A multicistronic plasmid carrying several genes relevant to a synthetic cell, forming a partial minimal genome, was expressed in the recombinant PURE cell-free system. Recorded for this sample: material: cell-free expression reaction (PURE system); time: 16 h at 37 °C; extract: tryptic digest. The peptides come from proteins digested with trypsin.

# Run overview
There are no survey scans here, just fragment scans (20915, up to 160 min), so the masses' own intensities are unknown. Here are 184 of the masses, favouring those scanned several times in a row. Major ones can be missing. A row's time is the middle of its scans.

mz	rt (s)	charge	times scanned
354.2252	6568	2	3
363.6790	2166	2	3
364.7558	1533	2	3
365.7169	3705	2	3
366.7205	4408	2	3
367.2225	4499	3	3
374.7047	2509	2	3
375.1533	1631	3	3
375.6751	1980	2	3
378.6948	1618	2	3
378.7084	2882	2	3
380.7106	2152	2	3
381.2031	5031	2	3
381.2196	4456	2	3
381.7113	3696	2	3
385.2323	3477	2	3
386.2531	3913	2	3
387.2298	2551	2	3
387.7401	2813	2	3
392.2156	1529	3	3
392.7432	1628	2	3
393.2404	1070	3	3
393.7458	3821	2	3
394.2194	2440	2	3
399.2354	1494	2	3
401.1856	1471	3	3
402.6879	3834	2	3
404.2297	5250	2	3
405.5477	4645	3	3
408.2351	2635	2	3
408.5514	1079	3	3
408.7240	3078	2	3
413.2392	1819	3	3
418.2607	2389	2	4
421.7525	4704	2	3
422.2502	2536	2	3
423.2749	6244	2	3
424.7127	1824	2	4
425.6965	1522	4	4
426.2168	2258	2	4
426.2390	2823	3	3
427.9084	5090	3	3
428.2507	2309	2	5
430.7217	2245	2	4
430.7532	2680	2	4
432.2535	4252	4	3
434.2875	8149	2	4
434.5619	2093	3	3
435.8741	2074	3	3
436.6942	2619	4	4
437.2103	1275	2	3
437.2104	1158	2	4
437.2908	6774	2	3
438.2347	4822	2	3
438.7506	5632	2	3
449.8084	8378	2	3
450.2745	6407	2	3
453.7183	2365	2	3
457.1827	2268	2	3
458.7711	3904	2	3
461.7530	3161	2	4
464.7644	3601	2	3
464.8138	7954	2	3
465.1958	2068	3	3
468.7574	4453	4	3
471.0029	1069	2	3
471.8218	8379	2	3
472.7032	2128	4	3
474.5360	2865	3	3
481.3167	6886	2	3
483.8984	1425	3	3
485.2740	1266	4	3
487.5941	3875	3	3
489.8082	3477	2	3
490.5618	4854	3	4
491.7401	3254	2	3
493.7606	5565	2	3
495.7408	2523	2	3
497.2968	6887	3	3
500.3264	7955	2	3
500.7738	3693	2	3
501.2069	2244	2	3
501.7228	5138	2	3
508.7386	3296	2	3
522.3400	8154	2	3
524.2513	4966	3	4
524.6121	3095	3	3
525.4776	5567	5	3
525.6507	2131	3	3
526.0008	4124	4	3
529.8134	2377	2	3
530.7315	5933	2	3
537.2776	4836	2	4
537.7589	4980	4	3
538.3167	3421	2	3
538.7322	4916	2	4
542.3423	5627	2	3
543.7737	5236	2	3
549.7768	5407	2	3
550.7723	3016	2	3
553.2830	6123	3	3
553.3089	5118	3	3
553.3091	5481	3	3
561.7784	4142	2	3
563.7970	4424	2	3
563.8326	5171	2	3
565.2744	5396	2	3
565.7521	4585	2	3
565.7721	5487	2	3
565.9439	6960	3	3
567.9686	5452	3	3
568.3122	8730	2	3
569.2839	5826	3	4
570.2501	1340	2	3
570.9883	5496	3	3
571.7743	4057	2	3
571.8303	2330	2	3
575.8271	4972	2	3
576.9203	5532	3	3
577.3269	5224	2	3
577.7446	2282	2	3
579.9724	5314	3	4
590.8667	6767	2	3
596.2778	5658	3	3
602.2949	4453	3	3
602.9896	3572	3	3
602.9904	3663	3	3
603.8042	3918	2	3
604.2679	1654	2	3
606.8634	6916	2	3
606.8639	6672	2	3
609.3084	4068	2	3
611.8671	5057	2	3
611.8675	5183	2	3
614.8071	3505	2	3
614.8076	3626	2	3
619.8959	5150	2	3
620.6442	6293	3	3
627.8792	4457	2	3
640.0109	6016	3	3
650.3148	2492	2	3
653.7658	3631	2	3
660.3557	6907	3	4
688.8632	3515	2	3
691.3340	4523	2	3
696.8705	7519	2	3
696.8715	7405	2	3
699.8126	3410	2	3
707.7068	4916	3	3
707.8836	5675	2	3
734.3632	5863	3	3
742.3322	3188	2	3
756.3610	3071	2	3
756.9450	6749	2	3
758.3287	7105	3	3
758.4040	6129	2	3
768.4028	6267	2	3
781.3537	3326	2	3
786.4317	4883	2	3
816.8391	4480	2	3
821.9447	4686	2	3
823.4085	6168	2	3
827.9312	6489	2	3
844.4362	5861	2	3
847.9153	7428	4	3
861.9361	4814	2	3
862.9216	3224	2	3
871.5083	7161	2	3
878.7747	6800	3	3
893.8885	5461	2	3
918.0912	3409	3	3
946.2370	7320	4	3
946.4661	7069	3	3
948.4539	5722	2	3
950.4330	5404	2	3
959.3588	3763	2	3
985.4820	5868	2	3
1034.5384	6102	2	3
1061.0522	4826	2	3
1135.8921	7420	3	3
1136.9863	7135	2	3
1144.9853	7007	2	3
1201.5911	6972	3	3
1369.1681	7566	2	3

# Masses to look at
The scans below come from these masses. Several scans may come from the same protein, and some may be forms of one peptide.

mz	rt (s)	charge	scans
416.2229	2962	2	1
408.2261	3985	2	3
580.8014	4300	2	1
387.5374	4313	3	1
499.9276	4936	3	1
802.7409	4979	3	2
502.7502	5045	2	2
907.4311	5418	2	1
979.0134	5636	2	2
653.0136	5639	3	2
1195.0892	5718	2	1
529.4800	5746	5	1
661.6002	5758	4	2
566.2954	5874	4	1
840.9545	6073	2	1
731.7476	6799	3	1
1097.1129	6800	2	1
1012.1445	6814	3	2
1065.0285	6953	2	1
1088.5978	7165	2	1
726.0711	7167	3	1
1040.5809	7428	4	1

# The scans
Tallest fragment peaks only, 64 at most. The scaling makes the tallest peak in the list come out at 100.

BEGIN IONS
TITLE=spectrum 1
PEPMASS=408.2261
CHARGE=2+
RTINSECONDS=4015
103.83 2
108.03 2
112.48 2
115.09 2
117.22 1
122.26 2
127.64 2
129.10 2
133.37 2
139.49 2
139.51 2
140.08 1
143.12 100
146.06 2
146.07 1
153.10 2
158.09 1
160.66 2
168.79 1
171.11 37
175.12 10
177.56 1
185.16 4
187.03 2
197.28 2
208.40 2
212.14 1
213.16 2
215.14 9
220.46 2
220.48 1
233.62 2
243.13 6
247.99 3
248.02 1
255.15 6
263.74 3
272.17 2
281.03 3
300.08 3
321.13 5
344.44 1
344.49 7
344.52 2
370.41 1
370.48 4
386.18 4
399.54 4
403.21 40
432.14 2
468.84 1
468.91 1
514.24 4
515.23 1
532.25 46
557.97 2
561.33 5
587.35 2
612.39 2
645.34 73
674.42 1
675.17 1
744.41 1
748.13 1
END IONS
Candidates:
1. AVLEMPR (0.99)
Identified fragments: 143.12 (a2+); 645.34 (y5+); 532.25 (y4+); 403.21 (y3+); 171.11 (b2+); 175.12 (y1+); 215.14 (internal-LE-CO); 255.15 (y2-NH3+); 243.13 (internal-LE); 185.16 (internal-VL-CO); 514.24 (y4-H2O+); 386.18 (y3-NH3+); 272.17 (y2+); 213.16 (internal-VL); 744.41 (y6+); 158.09 (y1-NH3+)

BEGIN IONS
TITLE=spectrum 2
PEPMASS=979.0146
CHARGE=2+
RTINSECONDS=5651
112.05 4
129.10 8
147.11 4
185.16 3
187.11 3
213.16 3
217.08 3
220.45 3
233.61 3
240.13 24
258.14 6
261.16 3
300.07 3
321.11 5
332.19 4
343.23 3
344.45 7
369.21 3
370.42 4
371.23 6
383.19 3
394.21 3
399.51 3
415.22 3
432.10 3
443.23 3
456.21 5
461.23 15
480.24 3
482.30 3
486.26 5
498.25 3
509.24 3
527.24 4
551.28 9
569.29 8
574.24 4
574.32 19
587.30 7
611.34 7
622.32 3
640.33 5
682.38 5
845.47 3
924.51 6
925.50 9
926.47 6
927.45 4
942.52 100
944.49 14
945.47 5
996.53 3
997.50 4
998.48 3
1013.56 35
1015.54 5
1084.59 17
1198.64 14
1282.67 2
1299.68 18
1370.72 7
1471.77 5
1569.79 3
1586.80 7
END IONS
Candidates:
1. ASVIDTATNAAPGTILEANK (0.99)
Identified fragments: 942.52 (y9+); 1013.56 (y10+); 240.13 (b3-H2O+); 574.32 (y5+); 1299.68 (y13+); 1084.59 (y11+); 461.23 (y4+); 1198.64 (y12+); 925.50 (y9-NH3+); 569.29 (b6-H2O+); 129.10 (y1-H2O+); 1370.72 (y14+); 587.30 (b6+); 1586.80 (y16+); 611.34 (internal-PGTILE); 924.51 (y9-H2O+); 258.14 (b3+); 371.23 (b4+); 1471.77 (y15+); 640.33 (b7-H2O+); 486.26 (b5+); 332.19 (y3+); 147.11 (y1+); 927.45 (b10-NH3+); 997.50 (b11-H2O+); 845.47 (y8+); 996.53 (y10-NH3+); 343.23 (a4+); 482.30 (internal-PGTIL); 998.48 (b11-NH3+); 185.16 (internal-VI-CO); 217.08 (internal-DT); 415.22 (internal-SVID); 369.21 (internal-PGTI); 187.11 (internal-SV); 443.23 (y4-H2O+); 261.16 (y2+); 1569.79 (y16-NH3+); 213.16 (internal-VI); 1282.67 (y13-NH3+)

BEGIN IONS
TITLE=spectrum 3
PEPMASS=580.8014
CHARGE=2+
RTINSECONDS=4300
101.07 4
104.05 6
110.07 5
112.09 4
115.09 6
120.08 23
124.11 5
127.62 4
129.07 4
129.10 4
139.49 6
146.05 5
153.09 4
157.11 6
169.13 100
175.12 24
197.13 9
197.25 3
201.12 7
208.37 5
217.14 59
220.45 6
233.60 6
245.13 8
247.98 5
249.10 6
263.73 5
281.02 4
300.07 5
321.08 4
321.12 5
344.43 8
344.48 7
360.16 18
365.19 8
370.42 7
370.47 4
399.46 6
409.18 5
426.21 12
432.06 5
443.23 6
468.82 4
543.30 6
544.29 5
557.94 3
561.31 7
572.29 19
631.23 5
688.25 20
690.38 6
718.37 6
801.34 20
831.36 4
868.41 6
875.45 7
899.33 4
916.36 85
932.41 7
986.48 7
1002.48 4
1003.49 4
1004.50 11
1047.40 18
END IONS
Candidates:
1. REWFVPGNR (0.99)
Identified fragments: 175.12 (y1+); 120.08 (imm. F); 572.29 (precursor-NH3++); 426.21 (y4-NH3+); 1004.50 (y8+); 986.48 (b8+); 875.45 (y7+); 157.11 (y1-H2O+); 690.38 (a5+); 718.37 (b5+); 112.09 (imm. R-NH3)
Probably co-isolated: QHVPVFVTDEM[Oxidation]VGHK (3+, m/z 580.29): 365.19 (b3+); 561.31 (b5+); 831.36 (y7+); 932.41 (y8+)

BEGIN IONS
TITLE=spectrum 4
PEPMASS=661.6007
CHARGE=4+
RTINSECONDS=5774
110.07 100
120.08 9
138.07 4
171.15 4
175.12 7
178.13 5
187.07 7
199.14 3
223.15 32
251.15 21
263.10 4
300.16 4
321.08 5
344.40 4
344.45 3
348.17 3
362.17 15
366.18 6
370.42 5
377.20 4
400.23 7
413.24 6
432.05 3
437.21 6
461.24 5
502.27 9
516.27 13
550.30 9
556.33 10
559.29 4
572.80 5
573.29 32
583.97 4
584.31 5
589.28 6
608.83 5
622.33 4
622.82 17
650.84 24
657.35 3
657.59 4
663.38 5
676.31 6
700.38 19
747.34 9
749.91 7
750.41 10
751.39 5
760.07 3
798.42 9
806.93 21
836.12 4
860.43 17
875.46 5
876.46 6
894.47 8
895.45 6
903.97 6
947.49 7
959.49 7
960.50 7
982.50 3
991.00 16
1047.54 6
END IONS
Candidates:
1. HLDALLSSGHNVVGVFTQPDRPAGR (0.99)
Identified fragments: 110.07 (imm. H); 573.29 (b11++); 223.15 (a2+); 650.84 (y12++); 806.93 (y15++); 251.15 (b2+); 700.38 (y13++); 622.82 (b12++); 991.00 (y19++); 516.27 (b10++); 556.33 (y5+); 750.41 (b7+); 798.42 (y23+++); 550.30 (b5+); 120.08 (imm. F); 894.47 (b9+); 400.23 (y4+); 749.91 (y14++); 175.12 (y1+); 947.49 (y18++); 187.07 (internal-DA); 903.97 (y17++); 876.46 (b9-H2O+); 413.24 (internal-LDAL); 895.45 (y17-NH3++); 1047.54 (y20++); 437.21 (b4+); 366.18 (b3+); 584.31 (y16+++ isotope); 572.80 (y10++); 875.46 (y16++); 663.38 (b6+); 657.59 (precursor-NH3++++ isotope); 836.12 (y24+++); 583.97 (y16+++); 171.15 (internal-VV-CO); 622.33 (y11++); 300.16 (internal-LDA); 657.35 (precursor-NH3++++); 348.17 (b3-H2O+); 982.50 (y19-NH3++); 199.14 (internal-VV); 760.07 (y22+++)

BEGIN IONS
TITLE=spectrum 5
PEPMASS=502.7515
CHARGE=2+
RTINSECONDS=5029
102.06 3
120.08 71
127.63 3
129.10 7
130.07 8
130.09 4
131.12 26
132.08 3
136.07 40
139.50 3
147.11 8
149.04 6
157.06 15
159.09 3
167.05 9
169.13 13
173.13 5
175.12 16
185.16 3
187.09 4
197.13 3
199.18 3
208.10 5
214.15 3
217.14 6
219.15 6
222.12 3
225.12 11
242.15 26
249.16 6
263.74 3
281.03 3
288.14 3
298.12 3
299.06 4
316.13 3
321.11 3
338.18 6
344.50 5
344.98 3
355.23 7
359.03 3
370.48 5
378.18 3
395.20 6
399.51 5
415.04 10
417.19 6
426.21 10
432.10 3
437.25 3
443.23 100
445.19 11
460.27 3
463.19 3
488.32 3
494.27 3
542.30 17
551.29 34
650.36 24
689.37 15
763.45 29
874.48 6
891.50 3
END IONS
Candidates:
1. EWFVPGNR (0.99)
Identified fragments: 443.23 (y4+); 120.08 (imm. F); 542.30 (y5+); 175.12 (y1+); 689.37 (y6+); 445.19 (b3-H2O+); 426.21 (y4-NH3+); 159.09 (imm. W); 288.14 (a2+); 102.06 (a1+); 463.19 (b3+); 316.13 (b2+); 298.12 (b2-H2O+); 222.12 (y4++)
Probably co-isolated: LQLVGVGYR (2+, m/z 502.80): 242.15 (b2+); 338.18 (y2+); 355.23 (b3+); 395.20 (y3+); 494.27 (y4+); 551.29 (y5+); 650.36 (y6+); 763.45 (y7+); 891.50 (y8+)

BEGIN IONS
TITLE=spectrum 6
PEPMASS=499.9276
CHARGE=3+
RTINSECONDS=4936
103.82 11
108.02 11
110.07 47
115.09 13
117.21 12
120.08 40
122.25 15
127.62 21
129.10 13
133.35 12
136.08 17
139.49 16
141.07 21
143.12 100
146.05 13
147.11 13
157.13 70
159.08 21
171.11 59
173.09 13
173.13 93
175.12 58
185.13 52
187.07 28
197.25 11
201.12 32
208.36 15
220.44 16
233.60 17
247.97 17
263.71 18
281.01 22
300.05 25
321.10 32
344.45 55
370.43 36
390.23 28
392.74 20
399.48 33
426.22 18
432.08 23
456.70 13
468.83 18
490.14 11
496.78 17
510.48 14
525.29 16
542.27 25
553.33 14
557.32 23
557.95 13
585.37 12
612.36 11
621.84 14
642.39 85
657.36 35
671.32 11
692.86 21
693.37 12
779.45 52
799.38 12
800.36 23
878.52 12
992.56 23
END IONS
Candidates:
1. LGC[Cysteinyl]INVHGSLLPR (0.90)
Identified fragments: 143.12 (a2+); 642.39 (y6+); 171.11 (b2+); 175.12 (y1+); 779.45 (y7+); 110.07 (imm. H); 390.23 (y7++); 992.56 (y9+); 496.78 (y9++); 553.33 (y10++); 585.37 (y5+); 878.52 (y8+)

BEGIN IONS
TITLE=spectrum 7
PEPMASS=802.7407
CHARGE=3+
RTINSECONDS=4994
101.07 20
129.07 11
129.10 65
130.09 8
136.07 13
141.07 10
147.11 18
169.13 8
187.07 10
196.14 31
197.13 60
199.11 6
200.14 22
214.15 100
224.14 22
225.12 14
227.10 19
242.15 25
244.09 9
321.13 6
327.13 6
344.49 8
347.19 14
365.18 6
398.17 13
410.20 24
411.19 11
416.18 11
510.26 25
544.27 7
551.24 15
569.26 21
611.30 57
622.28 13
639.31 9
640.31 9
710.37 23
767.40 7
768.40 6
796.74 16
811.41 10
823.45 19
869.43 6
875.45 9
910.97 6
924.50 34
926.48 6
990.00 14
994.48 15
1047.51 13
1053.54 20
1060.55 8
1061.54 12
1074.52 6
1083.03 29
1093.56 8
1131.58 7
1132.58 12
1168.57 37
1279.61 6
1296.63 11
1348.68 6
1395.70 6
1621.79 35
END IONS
Candidates:
1. QLADGTAKPEVQDETLVTYAEK (0.99)
Identified fragments: 214.15 (a2+); 129.10 (y1-H2O+); 611.30 (y5+); 1168.57 (y10+); 1621.79 (y14+); 924.50 (y8+); 1083.03 (y20++); 510.26 (y4+); 242.15 (b2+); 410.20 (b4-H2O+); 710.37 (y6+); 224.14 (b2-H2O+); 200.14 (internal-AK); 569.26 (b6-NH3+); 1053.54 (y9+); 101.07 (a1+); 823.45 (y7+); 227.10 (internal-PE); 147.11 (y1+); 796.74 (precursor-H2O+++); 994.48 (b10-NH3+); 347.19 (y3+); 225.12 (b2-NH3+); 990.00 (y18++); 136.07 (imm. Y); 1047.51 (y19++); 1296.63 (y11+); 411.19 (b4-NH3+); 187.07 (internal-AD); 811.41 (y14++); 640.31 (y11-NH3++); 639.31 (b7-H2O+); 244.09 (internal-QD); 875.45 (y15++); 130.09 (y1-NH3+); 1093.56 (b11-NH3+); 767.40 (b8-H2O+); 910.97 (y16++); 1279.61 (y11-NH3+); 1395.70 (y12+); 199.11 (internal-PE-CO); 1074.52 (y20-NH3++)

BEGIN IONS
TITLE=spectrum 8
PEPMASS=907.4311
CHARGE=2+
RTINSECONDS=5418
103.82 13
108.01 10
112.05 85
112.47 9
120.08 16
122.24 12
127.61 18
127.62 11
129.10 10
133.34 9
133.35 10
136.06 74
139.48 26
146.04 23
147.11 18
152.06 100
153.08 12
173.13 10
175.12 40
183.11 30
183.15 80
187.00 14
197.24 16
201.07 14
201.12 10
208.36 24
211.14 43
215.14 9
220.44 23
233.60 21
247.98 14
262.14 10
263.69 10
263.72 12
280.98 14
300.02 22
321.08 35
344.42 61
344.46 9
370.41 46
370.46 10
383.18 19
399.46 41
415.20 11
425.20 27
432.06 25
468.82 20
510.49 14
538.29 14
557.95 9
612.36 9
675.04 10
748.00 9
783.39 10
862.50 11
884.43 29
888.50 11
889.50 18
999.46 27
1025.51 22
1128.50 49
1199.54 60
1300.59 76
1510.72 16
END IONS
Candidates:
1. LSCPITAEDTSGTLYDK (0.99)
Identified fragments: 1300.59 (y12+); 1199.54 (y11+); 1128.50 (y10+); 183.11 (b2-H2O+); 884.43 (y8+); 425.20 (y3+); 999.46 (y9+); 383.18 (b4-H2O+); 147.11 (y1+); 1510.72 (y14+); 538.29 (y4+); 415.20 (internal-CPIT); 262.14 (y2+); 201.12 (b2+); 173.13 (a2+); 129.10 (y1-H2O+); 783.39 (y7+)

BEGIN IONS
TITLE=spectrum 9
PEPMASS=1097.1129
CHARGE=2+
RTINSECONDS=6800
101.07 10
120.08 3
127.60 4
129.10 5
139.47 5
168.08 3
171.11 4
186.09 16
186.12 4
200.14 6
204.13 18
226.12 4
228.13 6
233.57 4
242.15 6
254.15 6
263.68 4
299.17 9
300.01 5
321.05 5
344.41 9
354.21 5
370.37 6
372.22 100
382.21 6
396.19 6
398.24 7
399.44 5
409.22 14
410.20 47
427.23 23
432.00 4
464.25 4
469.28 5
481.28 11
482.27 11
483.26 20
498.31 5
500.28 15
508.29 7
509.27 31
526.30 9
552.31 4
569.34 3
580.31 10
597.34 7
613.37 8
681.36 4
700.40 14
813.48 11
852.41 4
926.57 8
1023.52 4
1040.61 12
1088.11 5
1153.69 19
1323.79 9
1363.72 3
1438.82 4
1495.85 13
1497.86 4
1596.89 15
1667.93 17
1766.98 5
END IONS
Candidates:
1. QGIQVATGDGILNLLSLQPAGK (0.99)
Identified fragments: 372.22 (y4+); 410.20 (b4-NH3+); 509.27 (b5-NH3+); 427.23 (b4+); 483.26 (y5-NH3+); 1153.69 (y11+); 204.13 (y2+); 1667.93 (y17+); 186.09 (b2+); 500.28 (y5+); 1596.89 (y16+); 409.22 (b4-H2O+); 700.40 (y7+); 1495.85 (y15+); 1040.61 (y10+); 813.48 (y8+); 580.31 (b6-NH3+); 101.07 (a1+); 299.17 (b3+); 526.30 (b5+); 1323.79 (y13+); 613.37 (y6+); 926.57 (y9+); 398.24 (internal-GIQV); 597.34 (b6+); 508.29 (b5-H2O+); 200.14 (internal-QV-CO); 242.15 (internal-IQ); 228.13 (internal-QV); 1766.98 (y18+); 129.10 (y1-H2O+); 1088.11 (precursor-H2O++); 354.21 (y4-H2O+); 186.12 (y2-H2O+); 1023.52 (b11-NH3+); 226.12 (internal-QP); 1438.82 (y14+); 681.36 (b7-NH3+); 171.11 (internal-GI); 168.08 (b2-H2O+); 569.34 (a6+); 1363.72 (b14-NH3+)

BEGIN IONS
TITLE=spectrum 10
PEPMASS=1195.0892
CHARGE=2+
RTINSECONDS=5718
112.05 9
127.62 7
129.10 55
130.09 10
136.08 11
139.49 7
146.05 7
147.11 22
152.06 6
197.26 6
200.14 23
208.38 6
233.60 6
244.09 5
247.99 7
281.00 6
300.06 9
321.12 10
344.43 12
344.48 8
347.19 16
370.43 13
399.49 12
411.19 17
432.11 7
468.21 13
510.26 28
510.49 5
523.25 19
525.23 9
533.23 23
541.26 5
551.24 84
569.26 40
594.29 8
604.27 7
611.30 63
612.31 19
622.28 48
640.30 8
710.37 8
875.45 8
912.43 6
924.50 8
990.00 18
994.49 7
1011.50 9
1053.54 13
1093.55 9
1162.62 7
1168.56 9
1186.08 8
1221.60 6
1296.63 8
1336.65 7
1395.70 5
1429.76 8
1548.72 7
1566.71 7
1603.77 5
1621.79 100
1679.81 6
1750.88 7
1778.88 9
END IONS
Against scan 7, the neutral mass is about 17.04 Da lighter. Recurring here: scan 7's y8+, y9+, y10+, y11+, y12+, y14+, y15++ and y18++.
Candidates:
1. [Gln->pyro-Glu]-QLADGTAKPEVQDETLVTYAEK (0.99)
Identified fragments: 1621.79 (y14+); 551.24 (b6-H2O+); 611.30 (y5+); 129.10 (y1-H2O+); 622.28 (b7-H2O+); 569.26 (b6+); 510.26 (y4+); 200.14 (internal-AK); 147.11 (y1+); 990.00 (y18++); 411.19 (b4+); 347.19 (y3+); 1053.54 (y9+); 468.21 (b5+); 136.08 (imm. Y); 130.09 (y1-NH3+); 1778.88 (b17+); 1093.55 (b11+); 1168.56 (y10+); 710.37 (y6+); 924.50 (y8+); 875.45 (y15++); 1186.08 (precursor-H2O++); 1296.63 (y11+); 640.30 (b7+); 1548.72 (b15-H2O+); 1336.65 (b13+); 1750.88 (a17+); 994.49 (b10+); 1566.71 (b15+); 1221.60 (b12+); 1679.81 (b16+); 1395.70 (y12+); 541.26 (a6+); 244.09 (internal-QD); 1603.77 (y14-H2O+)

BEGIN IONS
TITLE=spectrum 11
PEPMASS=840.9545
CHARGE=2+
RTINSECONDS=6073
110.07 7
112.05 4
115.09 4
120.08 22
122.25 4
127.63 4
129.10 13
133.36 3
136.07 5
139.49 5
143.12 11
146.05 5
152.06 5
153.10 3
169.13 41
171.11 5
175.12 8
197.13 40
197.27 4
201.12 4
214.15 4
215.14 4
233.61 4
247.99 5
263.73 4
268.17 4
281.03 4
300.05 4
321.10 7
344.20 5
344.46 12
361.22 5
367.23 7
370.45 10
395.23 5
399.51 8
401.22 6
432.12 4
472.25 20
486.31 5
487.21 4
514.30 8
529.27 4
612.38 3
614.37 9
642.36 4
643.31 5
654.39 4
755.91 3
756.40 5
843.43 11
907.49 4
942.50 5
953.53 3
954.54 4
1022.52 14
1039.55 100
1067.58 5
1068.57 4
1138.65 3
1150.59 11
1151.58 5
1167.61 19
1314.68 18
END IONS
Candidates:
1. GLPVFQPVSLRPQEN (0.99)
Identified fragments: 1039.55 (y9+); 169.13 (internal-PV-CO); 197.13 (internal-PV); 120.08 (imm. F); 472.25 (internal-PVFQ); 1167.61 (y10+); 1314.68 (y11+); 1022.52 (y9-NH3+); 843.43 (y7+); 1150.59 (y10-NH3+); 143.12 (a2+); 614.37 (a6+); 514.30 (b5+); 367.23 (b4+); 344.20 (internal-PVF); 486.31 (a5+); 171.11 (b2+); 643.31 (y5+); 942.50 (y8+); 756.40 (y6+); 642.36 (b6+); 487.21 (y4+); 268.17 (b3+); 201.12 (internal-SL); 755.91 (y13++)

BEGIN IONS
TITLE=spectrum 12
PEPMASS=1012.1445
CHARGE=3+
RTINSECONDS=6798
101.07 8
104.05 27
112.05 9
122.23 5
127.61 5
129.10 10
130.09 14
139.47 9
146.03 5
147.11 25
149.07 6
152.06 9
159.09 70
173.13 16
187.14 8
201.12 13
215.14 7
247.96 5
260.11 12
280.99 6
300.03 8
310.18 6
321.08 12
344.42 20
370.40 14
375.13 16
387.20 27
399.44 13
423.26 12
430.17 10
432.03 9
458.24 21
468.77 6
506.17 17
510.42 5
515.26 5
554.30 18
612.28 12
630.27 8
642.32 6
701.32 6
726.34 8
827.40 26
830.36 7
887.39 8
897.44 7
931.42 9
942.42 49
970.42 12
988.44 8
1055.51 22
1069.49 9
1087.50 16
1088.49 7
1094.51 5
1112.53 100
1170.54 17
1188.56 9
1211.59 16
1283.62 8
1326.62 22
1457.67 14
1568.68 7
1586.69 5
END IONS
Candidates:
1. SLWAGDAETGVTIM[Oxidation]QMDVGLDTGDMLYK with an M+1 precursor (0.85)
2. something unlisted (0.15)
Identified fragments: 1112.53 (y10+); 159.09 (imm. W); 942.42 (y8+); 104.05 (imm. M); 387.20 (b3+); 827.40 (y7+); 147.11 (y1+); 1055.51 (y9+); 1326.62 (y12+); 458.24 (b4+); 554.30 (y4+); 1170.54 (b12-H2O+); 1087.50 (b11+); 375.13 (internal-QMD); 173.13 (a2+); 1211.59 (y11+); 1457.67 (y13+); 130.09 (y1-NH3+); 201.12 (b2+); 423.26 (y3+); 970.42 (b10-H2O+); 612.28 (b6-H2O+); 260.11 (internal-QM); 129.10 (y1-H2O+); 430.17 (internal-WAGD); 1069.49 (b11-H2O+); 931.42 (b9+); 1188.56 (b12+); 988.44 (b10+); 101.07 (imm. Q); 726.34 (y6+); 187.14 (internal-TI-CO); 1283.62 (b13-H2O+); 830.36 (b8+); 215.14 (internal-TI); 1568.68 (y14-NH3+); 310.18 (y2+); 701.32 (b7+); 1094.51 (y10-H2O+); 515.26 (b5+)

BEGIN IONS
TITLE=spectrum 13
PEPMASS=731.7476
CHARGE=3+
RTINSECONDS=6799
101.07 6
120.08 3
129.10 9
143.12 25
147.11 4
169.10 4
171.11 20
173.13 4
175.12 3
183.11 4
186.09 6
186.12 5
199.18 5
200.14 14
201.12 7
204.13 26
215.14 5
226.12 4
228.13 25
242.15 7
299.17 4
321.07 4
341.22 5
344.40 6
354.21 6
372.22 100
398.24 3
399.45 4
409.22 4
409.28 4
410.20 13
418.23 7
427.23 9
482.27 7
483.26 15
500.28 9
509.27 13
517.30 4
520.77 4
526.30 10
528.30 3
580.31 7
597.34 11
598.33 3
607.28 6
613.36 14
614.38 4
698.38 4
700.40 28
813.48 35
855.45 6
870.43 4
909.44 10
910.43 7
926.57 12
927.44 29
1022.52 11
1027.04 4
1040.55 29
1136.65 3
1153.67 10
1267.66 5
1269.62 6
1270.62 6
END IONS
Same neutral mass as scan 9, at another charge and at about the same time. Shared peaks include scan 9's b6+, y2+, y4+, y5+, y6+, y7+, y8+ and y9+.
Candidates:
1. QGIQVATGDGILNLLSLQPAGK (0.99)
Identified fragments: 372.22 (y4+); 813.48 (y8+); 700.40 (y7+); 204.13 (y2+); 143.12 (internal-GI-CO); 228.13 (internal-QV); 171.11 (internal-GI); 483.26 (y5-NH3+); 613.36 (y6+); 200.14 (internal-QV-CO); 509.27 (b5-NH3+); 926.57 (y9+); 597.34 (b6+); 1022.52 (b11-H2O+); 526.30 (b5+); 909.44 (b10-H2O+); 427.23 (b4+); 129.10 (y1-H2O+); 500.28 (y5+); 580.31 (b6-NH3+); 242.15 (internal-IQ); 201.12 (internal-LS); 910.43 (b10-NH3+); 101.07 (a1+); 354.21 (y4-H2O+); 186.09 (b2+); 186.12 (y2-H2O+); 1267.66 (b13+); 341.22 (internal-IQV); 147.11 (y1+); 173.13 (internal-LS-CO); 870.43 (b9+); 183.11 (internal-LS-H2O); 226.12 (internal-QP); 169.10 (internal-PA); 299.17 (b3+); 698.38 (b7+); 409.22 (b4-H2O+)

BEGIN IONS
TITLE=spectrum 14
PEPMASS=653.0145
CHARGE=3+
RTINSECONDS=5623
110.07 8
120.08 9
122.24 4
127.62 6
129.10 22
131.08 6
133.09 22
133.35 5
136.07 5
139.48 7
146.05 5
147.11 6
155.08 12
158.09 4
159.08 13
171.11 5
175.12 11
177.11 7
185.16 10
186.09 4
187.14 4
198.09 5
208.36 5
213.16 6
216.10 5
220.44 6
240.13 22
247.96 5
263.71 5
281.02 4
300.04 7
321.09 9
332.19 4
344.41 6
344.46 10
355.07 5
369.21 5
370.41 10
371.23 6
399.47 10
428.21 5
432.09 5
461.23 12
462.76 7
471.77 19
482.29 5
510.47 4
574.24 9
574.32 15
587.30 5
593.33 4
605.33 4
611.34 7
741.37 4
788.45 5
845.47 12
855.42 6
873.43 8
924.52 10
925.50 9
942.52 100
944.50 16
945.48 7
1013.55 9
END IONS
Same neutral mass as scan 2, at another charge and at about the same time. Recurring here: scan 2's b6+, y1+, y3+, y4+, y5+, y8+, y9+ and y10+.
Candidates:
1. ASVIDTATNAAPGTILEANK (0.99)
Identified fragments: 942.52 (y9+); 129.10 (y1-H2O+); 240.13 (b3-H2O+); 471.77 (y9++); 574.32 (y5+); 159.08 (b2+); 155.08 (internal-PG); 845.47 (y8+); 461.23 (y4+); 924.52 (y9-H2O+); 185.16 (internal-VI-CO); 1013.55 (y10+); 925.50 (y9-NH3+); 873.43 (b9+); 462.76 (y9-H2O++); 147.11 (y1+); 371.23 (b4+); 855.42 (b9-H2O+); 213.16 (internal-VI); 131.08 (y2++); 216.10 (internal-TN); 198.09 (internal-TN-H2O); 587.30 (b6+); 428.21 (internal-LEAN); 369.21 (internal-PGTI); 788.45 (y7+); 186.09 (internal-NA); 741.37 (b8-H2O+); 332.19 (y3+); 158.09 (internal-NA-CO)

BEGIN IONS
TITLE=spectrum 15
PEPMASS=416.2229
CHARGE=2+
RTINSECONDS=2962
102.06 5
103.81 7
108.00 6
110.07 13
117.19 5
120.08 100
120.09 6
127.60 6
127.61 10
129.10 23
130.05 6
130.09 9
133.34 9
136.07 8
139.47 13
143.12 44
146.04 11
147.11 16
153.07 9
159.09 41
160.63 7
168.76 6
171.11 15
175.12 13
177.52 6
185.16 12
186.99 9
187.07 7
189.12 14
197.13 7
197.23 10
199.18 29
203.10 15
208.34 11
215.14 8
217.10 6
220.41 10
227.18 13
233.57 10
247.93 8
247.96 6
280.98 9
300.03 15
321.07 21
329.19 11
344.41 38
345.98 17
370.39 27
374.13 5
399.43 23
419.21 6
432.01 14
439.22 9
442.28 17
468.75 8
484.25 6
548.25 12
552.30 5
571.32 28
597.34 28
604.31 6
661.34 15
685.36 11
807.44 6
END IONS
Against scan 1, the neutral mass is about 15.99 Da heavier. The peaks in common include scan 1's b2+ and y1+. Moved by the same mass: that scan's y3+ to 419.21, y4+ to 548.25, y5+ to 661.34.
Candidates:
1. AVLEM[Oxidation]PR (0.90)
Identified fragments: 143.12 (a2+); 597.34 (y5-CH4SO+); 171.11 (b2+); 661.34 (y5+); 175.12 (y1+); 548.25 (y4+); 484.25 (y4-CH4SO+); 419.21 (y3+); 102.06 (imm. E)

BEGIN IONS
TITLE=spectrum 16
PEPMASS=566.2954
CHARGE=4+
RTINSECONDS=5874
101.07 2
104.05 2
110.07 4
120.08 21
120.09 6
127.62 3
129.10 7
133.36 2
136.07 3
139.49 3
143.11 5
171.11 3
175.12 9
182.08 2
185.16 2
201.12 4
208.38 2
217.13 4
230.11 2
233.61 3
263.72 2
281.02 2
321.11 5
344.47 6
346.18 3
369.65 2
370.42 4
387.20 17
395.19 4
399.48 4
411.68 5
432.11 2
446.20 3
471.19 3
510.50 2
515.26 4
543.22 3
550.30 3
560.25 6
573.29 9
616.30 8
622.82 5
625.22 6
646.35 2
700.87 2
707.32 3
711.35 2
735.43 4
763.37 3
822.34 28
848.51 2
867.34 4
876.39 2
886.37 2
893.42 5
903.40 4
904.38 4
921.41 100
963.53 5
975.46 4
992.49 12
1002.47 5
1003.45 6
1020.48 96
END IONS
Relative to scan 4, the neutral mass is about 381.22 Da lighter. The peaks in common include scan 4's b5+, b11++ and b12++.
Candidates:
1. HLDALLSSGHNVVGVFTQPDR (0.90)
Identified fragments: 387.20 (y3+); 573.29 (b11++); 616.30 (y5+); 622.82 (b12++); 110.07 (imm. H); 515.26 (y4+); 550.30 (b5+); 763.37 (y6+); 700.87 (b14++)

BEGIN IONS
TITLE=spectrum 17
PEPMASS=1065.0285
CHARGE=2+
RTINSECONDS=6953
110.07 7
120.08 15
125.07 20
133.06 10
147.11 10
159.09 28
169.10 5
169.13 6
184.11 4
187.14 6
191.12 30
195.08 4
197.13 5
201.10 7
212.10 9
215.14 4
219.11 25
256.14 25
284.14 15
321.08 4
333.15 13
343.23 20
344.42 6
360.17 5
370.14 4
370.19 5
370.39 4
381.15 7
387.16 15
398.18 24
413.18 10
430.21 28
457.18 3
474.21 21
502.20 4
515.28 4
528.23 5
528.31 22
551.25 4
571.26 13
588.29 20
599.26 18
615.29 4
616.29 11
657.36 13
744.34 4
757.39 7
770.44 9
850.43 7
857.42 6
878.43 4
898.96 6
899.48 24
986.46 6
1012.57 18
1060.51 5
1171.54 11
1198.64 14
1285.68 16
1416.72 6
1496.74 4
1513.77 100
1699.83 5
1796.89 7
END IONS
Candidates:
1. AFNPWPMSWLEIEGQPVK (0.99)
Identified fragments: 1513.77 (y13+); 191.12 (a2+); 159.09 (imm. W); 430.21 (b4+); 256.14 (internal-PW-CO); 219.11 (b2+); 899.48 (y8+); 398.18 (internal-NPW); 528.31 (y5+); 343.23 (y3+); 588.29 (a5+); 599.26 (b5-NH3+); 1012.57 (y9+); 1285.68 (y11+); 120.08 (imm. F); 284.14 (internal-PW); 1198.64 (y10+); 333.15 (b3+); 657.36 (y6+); 616.29 (b5+); 147.11 (y1+); 413.18 (b4-NH3+); 212.10 (internal-NP); 770.44 (y7+); 757.39 (y13++); 1796.89 (y15+); 850.43 (y14++); 201.10 (b2-H2O+); 1416.72 (y12+); 898.96 (y15++); 169.13 (internal-PV-CO); 1699.83 (y14+); 197.13 (internal-PV); 615.29 (internal-PMSWL); 744.34 (internal-PMSWLE); 184.11 (internal-NP-CO); 1496.74 (y13-NH3+)

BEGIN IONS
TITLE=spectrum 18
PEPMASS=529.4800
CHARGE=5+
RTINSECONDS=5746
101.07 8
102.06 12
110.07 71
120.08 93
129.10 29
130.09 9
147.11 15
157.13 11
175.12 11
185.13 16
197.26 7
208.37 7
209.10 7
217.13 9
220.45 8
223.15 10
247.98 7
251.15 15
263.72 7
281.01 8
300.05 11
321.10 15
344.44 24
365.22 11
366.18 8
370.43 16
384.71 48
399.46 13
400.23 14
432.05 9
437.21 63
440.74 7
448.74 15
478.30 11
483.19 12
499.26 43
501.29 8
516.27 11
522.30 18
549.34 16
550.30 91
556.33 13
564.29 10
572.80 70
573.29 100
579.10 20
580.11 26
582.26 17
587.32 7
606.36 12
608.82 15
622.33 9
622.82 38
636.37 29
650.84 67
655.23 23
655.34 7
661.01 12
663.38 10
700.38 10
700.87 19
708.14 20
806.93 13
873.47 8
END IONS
Same neutral mass as scan 4, in a different charge state and at about the same time. The peaks in common include scan 4's y1+, y4+, y5+, y10++, y11++, y12++, y13++ and y15++.
Candidates:
1. HLDALLSSGHNVVGVFTQPDRPAGR (0.99)
Identified fragments: 573.29 (b11++); 120.08 (imm. F); 550.30 (b5+); 110.07 (imm. H); 572.80 (y10++); 650.84 (y12++); 437.21 (b4+); 384.71 (y7++); 499.26 (y9++); 622.82 (b12++); 700.87 (b14++); 522.30 (a5+); 185.13 (internal-AL); 251.15 (b2+); 448.74 (y8++); 400.23 (y4+); 556.33 (y5+); 806.93 (y15++); 661.01 (y19+++); 516.27 (b10++); 157.13 (internal-AL-CO); 175.12 (y1+); 700.38 (y13++); 223.15 (a2+); 564.29 (b11-H2O++); 663.38 (b6+); 622.33 (y11++); 366.18 (b3+); 101.07 (imm. Q)

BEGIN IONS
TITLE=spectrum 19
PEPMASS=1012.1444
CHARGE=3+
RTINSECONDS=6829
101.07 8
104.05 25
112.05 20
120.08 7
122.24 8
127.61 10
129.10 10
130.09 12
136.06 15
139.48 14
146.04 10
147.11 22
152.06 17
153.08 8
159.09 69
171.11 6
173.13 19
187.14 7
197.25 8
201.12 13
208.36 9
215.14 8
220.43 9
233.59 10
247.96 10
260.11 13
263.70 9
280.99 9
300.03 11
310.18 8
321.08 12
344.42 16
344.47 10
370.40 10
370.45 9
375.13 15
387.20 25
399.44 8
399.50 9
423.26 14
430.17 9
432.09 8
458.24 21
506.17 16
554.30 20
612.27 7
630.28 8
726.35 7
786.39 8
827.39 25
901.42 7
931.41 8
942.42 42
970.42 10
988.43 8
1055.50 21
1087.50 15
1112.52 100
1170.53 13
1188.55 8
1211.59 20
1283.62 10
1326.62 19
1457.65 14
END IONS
Candidates:
1. SLWAGDAETGVTIM[Oxidation]QMDVGLDTGDMLYK with an M+1 precursor (0.75)
2. SLWAGDAETGVTIMQM[Oxidation]DVGLDTGDMLYK with an M+1 precursor (0.10)
The fragments leave the site open.
Identified fragments for the leading candidate: 1112.52 (y10+); 159.09 (imm. W); 942.42 (y8+); 827.39 (y7+); 387.20 (b3+); 104.05 (imm. M); 147.11 (y1+); 1055.50 (y9+); 458.24 (b4+); 554.30 (y4+); 1211.59 (y11+); 173.13 (a2+); 1326.62 (y12+); 375.13 (internal-QMD); 1087.50 (b11+); 1457.65 (y13+); 423.26 (y3+); 260.11 (internal-QM); 201.12 (b2+); 1170.53 (b12-H2O+); 130.09 (y1-NH3+); 129.10 (y1-H2O+); 970.42 (b10-H2O+); 1283.62 (b13-H2O+); 430.17 (internal-WAGD); 1188.55 (b12+); 988.43 (b10+); 931.41 (b9+); 101.07 (imm. Q); 215.14 (internal-TI); 310.18 (y2+); 612.27 (b6-H2O+); 187.14 (internal-TI-CO); 726.35 (y6+); 171.11 (internal-GL)

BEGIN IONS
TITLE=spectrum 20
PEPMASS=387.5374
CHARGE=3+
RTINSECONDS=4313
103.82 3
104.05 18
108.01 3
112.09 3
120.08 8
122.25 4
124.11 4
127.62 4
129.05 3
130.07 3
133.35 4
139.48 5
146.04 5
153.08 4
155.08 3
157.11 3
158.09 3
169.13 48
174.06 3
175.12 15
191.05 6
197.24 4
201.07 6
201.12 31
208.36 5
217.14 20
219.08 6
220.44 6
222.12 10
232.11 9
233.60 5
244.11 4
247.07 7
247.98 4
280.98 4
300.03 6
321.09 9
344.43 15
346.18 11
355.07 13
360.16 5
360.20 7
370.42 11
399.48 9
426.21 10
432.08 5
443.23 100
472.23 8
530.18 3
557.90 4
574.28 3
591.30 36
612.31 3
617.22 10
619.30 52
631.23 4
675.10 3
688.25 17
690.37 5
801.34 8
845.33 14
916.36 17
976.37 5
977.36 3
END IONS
Compared with scan 5, the neutral mass is about 156.10 Da heavier. Shared peaks include scan 5's y1+, y4+ and y4++. Shifted by that mass: scan 5's b2+ to 472.23 (b3+ here), b3+ to 619.30 (b4+ here).
Candidates:
1. REWFVPGNR (0.99)
Identified fragments: 443.23 (y4+); 619.30 (b4+); 591.30 (a4+); 175.12 (y1+); 346.18 (y3+); 222.12 (y4++); 426.21 (y4-NH3+); 120.08 (imm. F); 472.23 (b3+); 158.09 (y1-NH3+); 112.09 (imm. R-NH3); 157.11 (y1-H2O+)

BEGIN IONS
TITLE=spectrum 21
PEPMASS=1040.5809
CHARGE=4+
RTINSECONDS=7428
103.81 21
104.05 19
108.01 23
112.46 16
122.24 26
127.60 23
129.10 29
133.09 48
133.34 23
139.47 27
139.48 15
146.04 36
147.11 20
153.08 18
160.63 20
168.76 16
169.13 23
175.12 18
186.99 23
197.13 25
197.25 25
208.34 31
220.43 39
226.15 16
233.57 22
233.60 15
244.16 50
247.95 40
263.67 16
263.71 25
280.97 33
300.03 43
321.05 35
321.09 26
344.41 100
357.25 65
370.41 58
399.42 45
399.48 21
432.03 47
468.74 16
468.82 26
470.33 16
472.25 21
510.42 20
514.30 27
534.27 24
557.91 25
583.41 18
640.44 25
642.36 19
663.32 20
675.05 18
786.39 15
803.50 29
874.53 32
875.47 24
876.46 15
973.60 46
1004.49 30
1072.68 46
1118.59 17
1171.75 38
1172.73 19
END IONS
Candidates:
1. GLPVFQPVSLRPQENQQLVAELQADVMVVVAYGLILPK (0.90)
Identified fragments: 357.25 (y3+); 244.16 (y2+); 973.60 (y9+); 1072.68 (y10+); 1171.75 (y11+); 874.53 (y8+); 803.50 (y7+); 129.10 (y1-H2O+); 514.30 (b5+); 640.44 (y6+); 472.25 (internal-PVFQ); 147.11 (y1+); 104.05 (imm. M); 642.36 (b6+); 583.41 (y5+); 470.33 (y4+); 226.15 (y2-H2O+)

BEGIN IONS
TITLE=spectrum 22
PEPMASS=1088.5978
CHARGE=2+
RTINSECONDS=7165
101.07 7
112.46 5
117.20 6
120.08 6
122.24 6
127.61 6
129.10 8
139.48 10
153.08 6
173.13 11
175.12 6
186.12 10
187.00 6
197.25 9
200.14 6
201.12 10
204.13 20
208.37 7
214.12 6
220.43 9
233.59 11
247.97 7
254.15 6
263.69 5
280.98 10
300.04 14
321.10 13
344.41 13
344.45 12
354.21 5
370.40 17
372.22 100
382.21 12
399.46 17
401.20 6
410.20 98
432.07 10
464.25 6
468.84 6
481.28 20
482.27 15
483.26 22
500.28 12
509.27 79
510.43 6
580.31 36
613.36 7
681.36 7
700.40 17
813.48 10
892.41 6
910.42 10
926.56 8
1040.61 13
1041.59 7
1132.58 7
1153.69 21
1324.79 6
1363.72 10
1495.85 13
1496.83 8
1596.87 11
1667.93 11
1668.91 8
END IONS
Against scan 9, the neutral mass is about 17.03 Da lighter. The peaks in common include that scan's y7+, y8+, y9+, y10+, y11+, y15+, y16+ and y17+. Moved by the same mass: that scan's b4+ to 410.20, b5+ to 509.27, b6+ to 580.31.
Candidates:
1. [Gln->pyro-Glu]-QGIQVATGDGILNLLSLQPAGK (0.99)
Identified fragments: 372.22 (y4+); 410.20 (b4+); 509.27 (b5+); 580.31 (b6+); 483.26 (y5-NH3+); 1153.69 (y11+); 481.28 (a5+); 204.13 (y2+); 700.40 (y7+); 1040.61 (y10+); 1495.85 (y15+); 500.28 (y5+); 382.21 (a4+); 1667.93 (y17+); 1596.87 (y16+); 173.13 (internal-LS-CO); 201.12 (internal-LS); 1363.72 (b14+); 813.48 (y8+); 910.42 (b10+); 186.12 (y2-H2O+); 926.56 (y9+); 129.10 (y1-H2O+); 101.07 (imm. Q); 613.36 (y6+); 681.36 (b7+); 892.41 (b10-H2O+); 254.15 (a3+); 354.21 (y4-H2O+)

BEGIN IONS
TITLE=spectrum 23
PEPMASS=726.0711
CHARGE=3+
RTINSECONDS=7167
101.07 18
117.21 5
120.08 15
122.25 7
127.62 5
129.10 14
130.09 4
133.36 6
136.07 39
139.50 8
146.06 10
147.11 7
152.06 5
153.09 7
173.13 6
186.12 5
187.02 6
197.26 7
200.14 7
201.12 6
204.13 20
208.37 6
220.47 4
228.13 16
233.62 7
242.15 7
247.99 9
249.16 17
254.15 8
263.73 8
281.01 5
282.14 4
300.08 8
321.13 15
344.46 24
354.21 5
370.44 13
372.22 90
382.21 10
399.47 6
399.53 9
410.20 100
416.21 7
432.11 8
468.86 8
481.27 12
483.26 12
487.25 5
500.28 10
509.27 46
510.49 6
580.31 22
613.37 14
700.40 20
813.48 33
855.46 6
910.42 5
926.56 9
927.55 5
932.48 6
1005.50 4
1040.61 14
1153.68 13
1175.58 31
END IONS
Same neutral mass as scan 22, at another charge and at about the same time. Recurring here: that scan's y4+, y5+, y6+, y7+, y8+, y9+, y10+ and y11+.
Candidates:
1. [Gln->pyro-Glu]-QGIQVATGDGILNLLSLQPAGK (0.99)
Identified fragments: 410.20 (b4+); 372.22 (y4+); 509.27 (b5+); 813.48 (y8+); 580.31 (b6+); 204.13 (y2+); 700.40 (y7+); 101.07 (imm. Q); 228.13 (internal-QV); 1040.61 (y10+); 129.10 (y1-H2O+); 613.37 (y6+); 1153.68 (y11+); 483.26 (y5-NH3+); 481.27 (a5+); 500.28 (y5+); 382.21 (a4+); 926.56 (y9+); 254.15 (a3+); 200.14 (internal-QV-CO); 147.11 (y1+); 242.15 (internal-IQ); 201.12 (internal-LS); 173.13 (internal-LS-CO); 186.12 (y2-H2O+); 354.21 (y4-H2O+); 910.42 (b10+); 282.14 (b3+); 130.09 (y1-NH3+); 1005.50 (b11-H2O+)

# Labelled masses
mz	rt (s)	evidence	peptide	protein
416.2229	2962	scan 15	AVLEM[Oxidation]PR	fmt
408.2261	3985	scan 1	AVLEMPR	fmt
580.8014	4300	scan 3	REWFVPGNR	fmt
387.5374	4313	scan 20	REWFVPGNR	fmt
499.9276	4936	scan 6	LGC[Cysteinyl]INVHGSLLPR	fmt
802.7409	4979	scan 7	QLADGTAKPEVQDETLVTYAEK	fmt
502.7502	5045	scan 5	EWFVPGNR	fmt
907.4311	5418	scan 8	LSCPITAEDTSGTLYDK	fmt
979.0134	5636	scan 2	ASVIDTATNAAPGTILEANK	fmt
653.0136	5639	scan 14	ASVIDTATNAAPGTILEANK	fmt
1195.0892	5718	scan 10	[Gln->pyro-Glu]-QLADGTAKPEVQDETLVTYAEK	fmt
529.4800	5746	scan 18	HLDALLSSGHNVVGVFTQPDRPAGR	fmt
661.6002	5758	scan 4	HLDALLSSGHNVVGVFTQPDRPAGR	fmt
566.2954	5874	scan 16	HLDALLSSGHNVVGVFTQPDR	fmt
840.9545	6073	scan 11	GLPVFQPVSLRPQEN	fmt
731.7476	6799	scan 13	QGIQVATGDGILNLLSLQPAGK	fmt
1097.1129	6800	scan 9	QGIQVATGDGILNLLSLQPAGK	fmt
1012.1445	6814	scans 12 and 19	SLWAGDAETGVTIM[Oxidation]QMDVGLDTGDMLYK with an M+1 precursor	fmt
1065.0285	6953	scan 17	AFNPWPMSWLEIEGQPVK	fmt
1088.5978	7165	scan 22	[Gln->pyro-Glu]-QGIQVATGDGILNLLSLQPAGK	fmt
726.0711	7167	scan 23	[Gln->pyro-Glu]-QGIQVATGDGILNLLSLQPAGK	fmt
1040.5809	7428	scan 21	GLPVFQPVSLRPQENQQLVAELQADVMVVVAYGLILPK	fmt

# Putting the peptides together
- Scans 1, 2, 3, 4, 5, 6, 7, 8, 9, 10, 11, 12, 13, 14, 15, 16, 17, 18, 19, 20, 21, 22 and 23: 14 peptides of Methionyl-tRNA formyltransferase (fmt, P23882, Escherichia coli). These scans cover residues 19-43, 60-117, 127-171, 186-207, 230-247, 251-292 and 305-313 of its 315 residues.